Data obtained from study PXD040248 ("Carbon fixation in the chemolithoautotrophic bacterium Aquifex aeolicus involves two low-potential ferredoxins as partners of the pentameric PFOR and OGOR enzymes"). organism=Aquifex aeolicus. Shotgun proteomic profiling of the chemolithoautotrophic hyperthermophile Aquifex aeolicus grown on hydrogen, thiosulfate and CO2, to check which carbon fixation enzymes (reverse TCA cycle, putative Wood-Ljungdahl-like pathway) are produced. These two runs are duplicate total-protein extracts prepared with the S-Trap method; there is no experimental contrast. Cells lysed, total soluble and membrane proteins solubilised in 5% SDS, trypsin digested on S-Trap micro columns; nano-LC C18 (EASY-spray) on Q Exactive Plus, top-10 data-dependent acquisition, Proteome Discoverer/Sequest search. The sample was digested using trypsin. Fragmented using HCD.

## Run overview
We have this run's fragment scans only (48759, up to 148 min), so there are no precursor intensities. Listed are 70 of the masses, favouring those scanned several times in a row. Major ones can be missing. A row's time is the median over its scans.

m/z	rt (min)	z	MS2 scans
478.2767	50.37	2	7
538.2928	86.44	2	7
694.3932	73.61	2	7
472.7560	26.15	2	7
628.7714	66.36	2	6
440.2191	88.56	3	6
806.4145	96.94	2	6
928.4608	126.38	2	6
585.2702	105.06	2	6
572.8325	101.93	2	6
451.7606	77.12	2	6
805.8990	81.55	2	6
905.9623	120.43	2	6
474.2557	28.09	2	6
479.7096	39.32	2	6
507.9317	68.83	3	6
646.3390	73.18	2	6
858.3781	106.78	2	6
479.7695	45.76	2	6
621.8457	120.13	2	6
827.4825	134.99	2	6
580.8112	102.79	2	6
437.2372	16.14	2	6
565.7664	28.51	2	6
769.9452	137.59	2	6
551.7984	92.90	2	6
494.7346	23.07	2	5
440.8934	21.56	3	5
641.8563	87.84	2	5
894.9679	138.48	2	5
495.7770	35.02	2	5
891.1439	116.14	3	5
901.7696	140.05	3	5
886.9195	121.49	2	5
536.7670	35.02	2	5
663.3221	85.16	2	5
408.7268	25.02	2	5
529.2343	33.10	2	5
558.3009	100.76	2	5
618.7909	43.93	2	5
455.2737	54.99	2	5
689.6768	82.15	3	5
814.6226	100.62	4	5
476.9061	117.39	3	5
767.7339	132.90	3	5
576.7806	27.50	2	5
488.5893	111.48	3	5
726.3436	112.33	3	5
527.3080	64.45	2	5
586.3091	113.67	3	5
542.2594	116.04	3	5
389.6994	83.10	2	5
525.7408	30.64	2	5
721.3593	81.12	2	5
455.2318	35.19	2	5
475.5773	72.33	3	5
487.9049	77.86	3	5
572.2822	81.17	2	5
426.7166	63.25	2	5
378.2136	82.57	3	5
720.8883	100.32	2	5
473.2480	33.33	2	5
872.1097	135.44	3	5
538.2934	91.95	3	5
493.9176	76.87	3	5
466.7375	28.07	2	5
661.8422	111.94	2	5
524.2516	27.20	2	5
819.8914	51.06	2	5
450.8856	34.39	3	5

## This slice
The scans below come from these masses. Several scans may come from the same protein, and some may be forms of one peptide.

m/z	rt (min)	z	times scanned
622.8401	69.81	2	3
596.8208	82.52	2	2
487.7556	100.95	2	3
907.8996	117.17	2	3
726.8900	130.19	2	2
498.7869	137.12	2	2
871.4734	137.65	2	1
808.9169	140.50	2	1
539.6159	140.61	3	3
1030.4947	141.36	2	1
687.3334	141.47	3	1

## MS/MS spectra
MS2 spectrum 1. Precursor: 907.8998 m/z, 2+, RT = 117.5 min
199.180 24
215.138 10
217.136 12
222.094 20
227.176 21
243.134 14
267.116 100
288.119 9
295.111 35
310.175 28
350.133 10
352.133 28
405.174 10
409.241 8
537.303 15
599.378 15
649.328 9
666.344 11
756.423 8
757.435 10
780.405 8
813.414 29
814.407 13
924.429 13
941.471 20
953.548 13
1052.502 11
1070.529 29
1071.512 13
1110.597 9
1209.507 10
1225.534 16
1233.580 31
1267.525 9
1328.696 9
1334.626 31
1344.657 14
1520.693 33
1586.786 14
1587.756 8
Leading candidate: MYGETYEQFEQVYK (confidence 0.99)
Fragment ions:
ion	m/z
a2	267.116
GET internal	288.119
b2	295.111
y2	310.175
YGE internal	350.133
b3	352.133
EQF internal	405.174
y3	409.241
y4	537.303
y5-NH3	649.328
y5	666.344
y6	813.414
y7	941.471
y8-H2O	1052.502
y9	1233.580
y10	1334.626
y12	1520.693

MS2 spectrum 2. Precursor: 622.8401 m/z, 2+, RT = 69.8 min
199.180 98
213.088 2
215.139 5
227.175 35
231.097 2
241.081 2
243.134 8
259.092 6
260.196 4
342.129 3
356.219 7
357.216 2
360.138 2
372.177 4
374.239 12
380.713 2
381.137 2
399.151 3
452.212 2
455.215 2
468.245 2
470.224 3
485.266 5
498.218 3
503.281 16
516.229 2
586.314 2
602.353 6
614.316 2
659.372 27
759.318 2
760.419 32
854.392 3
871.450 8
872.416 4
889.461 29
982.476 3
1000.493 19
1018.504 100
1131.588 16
Leading candidate: IIEETGVENLK (confidence 0.99)
Fragment ions:
ion	m/z
a2	199.180
ET-H2O internal	213.088
IE-CO internal	215.139
b2	227.175
ET internal	231.097
EE-H2O internal	241.081
IE internal	243.134
EE internal	259.092
y2	260.196
EET-H2O internal	342.129
b3	356.219
y3-NH3	357.216
EET internal	360.138
IEE internal	372.177
y3	374.239
y7++	380.713
y4	503.281
b5	586.314
y5	602.353
y6	659.372
y7	760.419
y8	889.461
y9-H2O	1000.493
y9	1018.504
y10	1131.588

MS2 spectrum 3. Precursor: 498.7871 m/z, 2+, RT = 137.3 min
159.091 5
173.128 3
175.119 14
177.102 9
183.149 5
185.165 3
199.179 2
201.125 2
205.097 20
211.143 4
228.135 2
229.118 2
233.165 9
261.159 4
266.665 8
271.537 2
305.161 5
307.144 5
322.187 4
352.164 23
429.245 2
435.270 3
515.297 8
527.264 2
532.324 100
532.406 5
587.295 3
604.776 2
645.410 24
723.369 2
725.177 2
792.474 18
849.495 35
Leading candidate: FGFLPIFR (confidence 0.99)
Fragment ions:
ion	m/z
y1	175.119
a2	177.102
LP-CO internal	183.149
b2	205.097
LP internal	211.143
FL-CO internal	233.165
FL internal	261.159
y4++	266.665
y2-NH3	305.161
y2	322.187
b3	352.164
y3	435.270
y4-NH3	515.297
y4	532.324
y5	645.410
y6	792.474
y7	849.495

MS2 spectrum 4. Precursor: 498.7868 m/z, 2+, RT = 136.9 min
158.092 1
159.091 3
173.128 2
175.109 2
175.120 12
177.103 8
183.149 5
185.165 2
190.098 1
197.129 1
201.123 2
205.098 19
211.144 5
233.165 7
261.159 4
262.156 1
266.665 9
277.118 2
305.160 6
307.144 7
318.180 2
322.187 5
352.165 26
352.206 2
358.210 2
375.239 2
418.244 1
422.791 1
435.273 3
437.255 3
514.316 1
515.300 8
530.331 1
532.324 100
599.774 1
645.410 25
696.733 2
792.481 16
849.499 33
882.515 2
Same precursor as scan 3 and at about the same time. Recurring here: scan 3's y1, y2, y3, y4, y4++, y5, y6 and y7.
Leading candidate: FGFLPIFR (confidence 0.99)
Fragment ions:
ion	m/z
y1-NH3	158.092
y1	175.120
a2	177.103
LP-CO internal	183.149
b2	205.098
LP internal	211.144
FL-CO internal	233.165
FL internal	261.159
y4++	266.665
y2-NH3	305.160
GFL internal	318.180
y2	322.187
b3	352.165
FLP internal	358.210
y3-NH3	418.244
y3	435.273
y4-H2O	514.316
y4-NH3	515.300
y4	532.324
y5	645.410
y6	792.481
y7	849.499

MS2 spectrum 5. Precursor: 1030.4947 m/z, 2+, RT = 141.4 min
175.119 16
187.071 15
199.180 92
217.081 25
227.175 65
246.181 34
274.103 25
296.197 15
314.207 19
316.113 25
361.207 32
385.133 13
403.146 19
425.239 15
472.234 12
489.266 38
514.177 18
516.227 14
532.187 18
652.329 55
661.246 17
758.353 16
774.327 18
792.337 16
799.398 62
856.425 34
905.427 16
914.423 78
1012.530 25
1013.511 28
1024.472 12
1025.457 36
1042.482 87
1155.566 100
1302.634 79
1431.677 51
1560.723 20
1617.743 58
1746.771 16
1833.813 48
Leading candidate: ILSEGEEFLQDFYQDVK (confidence 0.99)
Fragment ions:
ion	m/z
EG internal	187.071
a2	199.180
SE internal	217.081
b2	227.175
y2	246.181
SEG internal	274.103
b3-H2O	296.197
b3	314.207
EGE internal	316.113
y3	361.207
SEGE internal	403.146
b4-H2O	425.239
y4	489.266
y5	652.329
b7	758.353
y6	799.398
b8	905.427
y7	914.423
y8-H2O	1024.472
y8-NH3	1025.457
y8	1042.482
y9	1155.566
y10	1302.634
y11	1431.677
y12	1560.723
y13	1617.743
y14	1746.771
y15	1833.813

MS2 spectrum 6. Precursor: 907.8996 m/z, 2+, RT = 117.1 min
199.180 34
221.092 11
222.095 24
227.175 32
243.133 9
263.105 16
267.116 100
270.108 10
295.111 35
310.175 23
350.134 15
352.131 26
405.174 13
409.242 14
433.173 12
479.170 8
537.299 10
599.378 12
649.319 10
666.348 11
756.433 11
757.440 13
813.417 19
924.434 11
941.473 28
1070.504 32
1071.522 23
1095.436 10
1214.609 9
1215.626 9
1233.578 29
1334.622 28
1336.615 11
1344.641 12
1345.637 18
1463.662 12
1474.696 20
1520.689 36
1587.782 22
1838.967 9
Same precursor as scan 1 and at about the same time. Shared peaks include that scan's y3, y4, y5, y6, y7, y9, y10 and y12.
Leading candidate: MYGETYEQFEQVYK (confidence 0.99)
Fragment ions:
ion	m/z
YG internal	221.092
a2	267.116
b2	295.111
y2	310.175
YGE internal	350.134
b3	352.131
EQF internal	405.174
y3	409.242
y4	537.299
y5-NH3	649.319
y5	666.348
y6	813.417
y7-NH3	924.434
y7	941.473
y8	1070.504
y9	1233.578
y10	1334.622
y11	1463.662
y12	1520.689

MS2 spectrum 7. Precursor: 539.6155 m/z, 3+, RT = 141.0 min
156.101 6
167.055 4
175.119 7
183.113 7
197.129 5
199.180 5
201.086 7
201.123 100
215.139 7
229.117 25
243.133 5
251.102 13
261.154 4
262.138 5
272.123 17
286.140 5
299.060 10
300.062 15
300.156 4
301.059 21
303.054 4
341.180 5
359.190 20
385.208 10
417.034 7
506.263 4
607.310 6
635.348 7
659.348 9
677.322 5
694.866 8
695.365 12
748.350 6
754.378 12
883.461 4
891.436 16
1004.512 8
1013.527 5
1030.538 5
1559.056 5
Leading candidate: DIAAELLHFTFPDK (confidence 0.99)
Fragment ions:
ion	m/z
AE internal	201.086
a2	201.123
EL-CO internal	215.139
b2	229.117
EL internal	243.133
y2	262.138
AAE internal	272.123
b3	300.156
y3-H2O	341.180
y3	359.190
IAAE internal	385.208
y4	506.263
y5	607.310
y11++	659.348
y12++	694.866
y12++ isotope	695.365
y6	754.378
y7	891.436
y8	1004.512

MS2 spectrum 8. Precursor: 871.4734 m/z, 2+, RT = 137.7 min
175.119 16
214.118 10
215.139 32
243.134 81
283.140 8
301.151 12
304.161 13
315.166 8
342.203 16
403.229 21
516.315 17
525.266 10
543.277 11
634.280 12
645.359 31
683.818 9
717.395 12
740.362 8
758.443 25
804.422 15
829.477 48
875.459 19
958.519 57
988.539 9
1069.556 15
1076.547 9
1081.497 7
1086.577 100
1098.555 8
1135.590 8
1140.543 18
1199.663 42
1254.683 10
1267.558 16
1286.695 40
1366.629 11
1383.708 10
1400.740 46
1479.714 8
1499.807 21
Leading candidate: IEVNSLQEAIEIVER (confidence 0.99)
Fragment ions:
ion	m/z
y1	175.119
VN internal	214.118
a2	215.139
b2	243.134
VNS-H2O internal	283.140
VNS internal	301.151
y2	304.161
NSL internal	315.166
b3	342.203
y3	403.229
y4	516.315
b5-H2O	525.266
b5	543.277
y5	645.359
y6	758.443
y7	829.477
y8	958.519
y9-NH3	1069.556
y9	1086.577
y10	1199.663
y11	1286.695
y12-NH3	1383.708
y12	1400.740
y13	1499.807
Likely also present: GLVEHFGDPEGEVLFIASGTAAAQAK/3 at m/z 872.11, with y9 804.422, y10 875.459, y11 988.539, b10 1081.497, b12 1267.558, b13 1366.629, b14 1479.714

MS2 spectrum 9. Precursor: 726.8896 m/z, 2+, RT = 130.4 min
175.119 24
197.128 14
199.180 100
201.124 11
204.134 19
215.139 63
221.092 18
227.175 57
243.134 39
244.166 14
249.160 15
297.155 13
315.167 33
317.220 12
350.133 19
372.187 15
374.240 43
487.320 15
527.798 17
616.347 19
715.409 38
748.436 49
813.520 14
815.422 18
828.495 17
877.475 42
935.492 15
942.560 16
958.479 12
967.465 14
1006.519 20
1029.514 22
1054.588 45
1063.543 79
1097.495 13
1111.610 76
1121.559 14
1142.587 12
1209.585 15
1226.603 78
Leading candidate: LLYGEEGGFLGLGK (confidence 0.99)
Fragment ions:
ion	m/z
a2	199.180
y2	204.134
YG internal	221.092
b2	227.175
y3	317.220
YGE internal	350.133
y4	374.240
y5	487.320
y8	748.436
y9	877.475
y10	1006.519
y11	1063.543
y12-NH3	1209.585
y12	1226.603

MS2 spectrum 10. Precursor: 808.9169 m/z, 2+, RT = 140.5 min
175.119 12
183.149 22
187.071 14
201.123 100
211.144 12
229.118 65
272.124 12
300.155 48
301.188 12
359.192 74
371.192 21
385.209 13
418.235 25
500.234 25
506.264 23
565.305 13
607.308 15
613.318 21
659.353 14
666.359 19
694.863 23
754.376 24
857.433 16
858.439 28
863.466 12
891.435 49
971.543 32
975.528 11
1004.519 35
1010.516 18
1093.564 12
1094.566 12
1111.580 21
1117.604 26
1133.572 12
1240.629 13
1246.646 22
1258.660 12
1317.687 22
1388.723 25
The same neutral mass as scan 7, at another charge. The peaks in common include scan 7's b3, y3, y4, y5, y6, y7, y8 and y12++.
Leading candidate: DIAAELLHFTFPDK (confidence 0.99)
Fragment ions:
ion	m/z
a2	201.123
b2	229.118
AAE internal	272.124
b3	300.155
y3	359.192
b4	371.192
IAAE internal	385.209
b5	500.234
y4	506.264
y5	607.308
b6	613.318
y12++	694.863
y6	754.376
b8	863.466
y7	891.435
y8	1004.519
b10-H2O	1093.564
b10-H2O isotope	1094.566
b10	1111.580
y9	1117.604
b11-H2O	1240.629
y10	1246.646
y11	1317.687
y12	1388.723

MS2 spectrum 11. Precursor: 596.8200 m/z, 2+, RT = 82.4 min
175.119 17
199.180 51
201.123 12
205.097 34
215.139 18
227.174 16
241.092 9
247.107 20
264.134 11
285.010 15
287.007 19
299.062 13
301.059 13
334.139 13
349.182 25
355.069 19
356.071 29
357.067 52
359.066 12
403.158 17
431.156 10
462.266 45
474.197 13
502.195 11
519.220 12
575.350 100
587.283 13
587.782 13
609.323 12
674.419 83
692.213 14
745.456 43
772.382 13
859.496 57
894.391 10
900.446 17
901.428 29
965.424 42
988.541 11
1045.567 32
Leading candidate: FGENAVILSSR (confidence 0.99)
Fragment ions:
ion	m/z
y1	175.119
IL-CO internal	199.180
LS internal	201.123
b2	205.097
IL internal	227.174
b3	334.139
y3	349.182
b4-NH3	431.156
y4	462.266
b5-NH3	502.195
b5	519.220
y5	575.350
y6	674.419
y7	745.456
y8	859.496
y9	988.541
y10	1045.567

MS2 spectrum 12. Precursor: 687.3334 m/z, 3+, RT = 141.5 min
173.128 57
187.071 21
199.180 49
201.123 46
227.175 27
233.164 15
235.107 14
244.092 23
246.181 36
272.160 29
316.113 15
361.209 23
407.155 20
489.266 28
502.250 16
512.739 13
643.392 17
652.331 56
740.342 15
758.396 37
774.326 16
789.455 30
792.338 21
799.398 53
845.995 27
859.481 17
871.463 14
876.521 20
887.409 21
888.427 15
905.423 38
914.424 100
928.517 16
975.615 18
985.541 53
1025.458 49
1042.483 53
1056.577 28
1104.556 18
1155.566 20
Same neutral mass as scan 5, at another charge and at about the same time. The peaks in common include scan 5's y2, y3, y4, y5, y6, y7, y8 and y9.
Leading candidate: ILSEGEEFLQDFYQDVK (confidence 0.99)
Fragment ions:
ion	m/z
LS-CO internal	173.128
EG internal	187.071
a2	199.180
LS internal	201.123
b2	227.175
QD internal	244.092
y2	246.181
EGE internal	316.113
y3	361.209
YQD internal	407.155
y4	489.266
y8-H2O++	512.739
y5	652.331
b7-H2O	740.342
y6	799.398
b8-H2O	887.409
b8	905.423
y7	914.424
y8-NH3	1025.458
y8	1042.483
y9	1155.566

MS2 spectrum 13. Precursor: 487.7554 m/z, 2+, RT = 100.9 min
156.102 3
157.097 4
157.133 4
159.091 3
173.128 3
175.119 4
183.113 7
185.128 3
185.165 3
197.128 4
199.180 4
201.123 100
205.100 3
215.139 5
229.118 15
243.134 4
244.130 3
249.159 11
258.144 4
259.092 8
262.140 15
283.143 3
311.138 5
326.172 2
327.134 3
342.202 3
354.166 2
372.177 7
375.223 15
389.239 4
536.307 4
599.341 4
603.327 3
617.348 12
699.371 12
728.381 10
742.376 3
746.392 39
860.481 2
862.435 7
Leading candidate: DLEEILDK (confidence 0.95)
Fragment ions:
ion	m/z
a2	201.123
LE-CO internal	215.139
b2	229.118
LE internal	243.134
y2-H2O	244.130
EE internal	259.092
y2	262.140
ILD internal	342.202
LEE-H2O internal	354.166
LEE internal	372.177
y3	375.223
y5-H2O	599.341
y5	617.348
y6-H2O	728.381
y6	746.392

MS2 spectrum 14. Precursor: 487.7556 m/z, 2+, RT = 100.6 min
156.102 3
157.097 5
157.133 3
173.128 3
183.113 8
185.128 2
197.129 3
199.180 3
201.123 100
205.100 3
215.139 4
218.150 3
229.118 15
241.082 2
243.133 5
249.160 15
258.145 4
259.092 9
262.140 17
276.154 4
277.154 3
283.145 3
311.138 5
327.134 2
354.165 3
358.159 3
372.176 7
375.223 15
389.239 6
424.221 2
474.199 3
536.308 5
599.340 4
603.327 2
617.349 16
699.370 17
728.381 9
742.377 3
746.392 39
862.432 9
Same precursor as scan 13 and at about the same time. Shared peaks include that scan's b2, y2, y3, y5 and y6.
Leading candidate: DLEEILDK (confidence 0.95)
Fragment ions:
ion	m/z
a2	201.123
LE-CO internal	215.139
b2	229.118
EE-H2O internal	241.082
LE internal	243.133
EE internal	259.092
y2	262.140
LEE-H2O internal	354.165
b3	358.159
LEE internal	372.176
y3	375.223
y5-H2O	599.340
y5	617.349
y6-H2O	728.381
y6	746.392

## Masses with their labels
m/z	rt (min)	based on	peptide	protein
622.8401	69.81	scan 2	IIEETGVENLK	Uncharacterized protein (O66716)
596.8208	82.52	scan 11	FGENAVILSSR	flhF
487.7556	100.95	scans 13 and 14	DLEEILDK	Uncharacterized protein (O66716)
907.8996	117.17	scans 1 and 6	MYGETYEQFEQVYK	Uncharacterized protein (O66716)
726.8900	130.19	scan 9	LLYGEEGGFLGLGK	Uncharacterized protein (O66716)
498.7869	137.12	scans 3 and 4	FGFLPIFR	flhF
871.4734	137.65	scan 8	IEVNSLQEAIEIVER	flhF
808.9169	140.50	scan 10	DIAAELLHFTFPDK	Uncharacterized protein (O66716)
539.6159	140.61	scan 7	DIAAELLHFTFPDK	Uncharacterized protein (O66716)
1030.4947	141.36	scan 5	ILSEGEEFLQDFYQDVK	Uncharacterized protein (O66716)
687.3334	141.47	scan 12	ILSEGEEFLQDFYQDVK	Uncharacterized protein (O66716)

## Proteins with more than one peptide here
- Scans 1, 2, 5, 6, 7, 9, 10, 12, 13 and 14: 6 peptides of Uncharacterized protein (aq_397, O66716). These scans cover residues 27-43, 65-72, 83-93, 99-112, 140-153 and 187-200 of its 272 residues.
- Scans 3, 4, 8 and 11: 3 peptides of Flagellar biosynthesis protein FlhF (flhF, O67266). These scans cover residues 6-20, 22-32 and 39-46 of its 373 residues.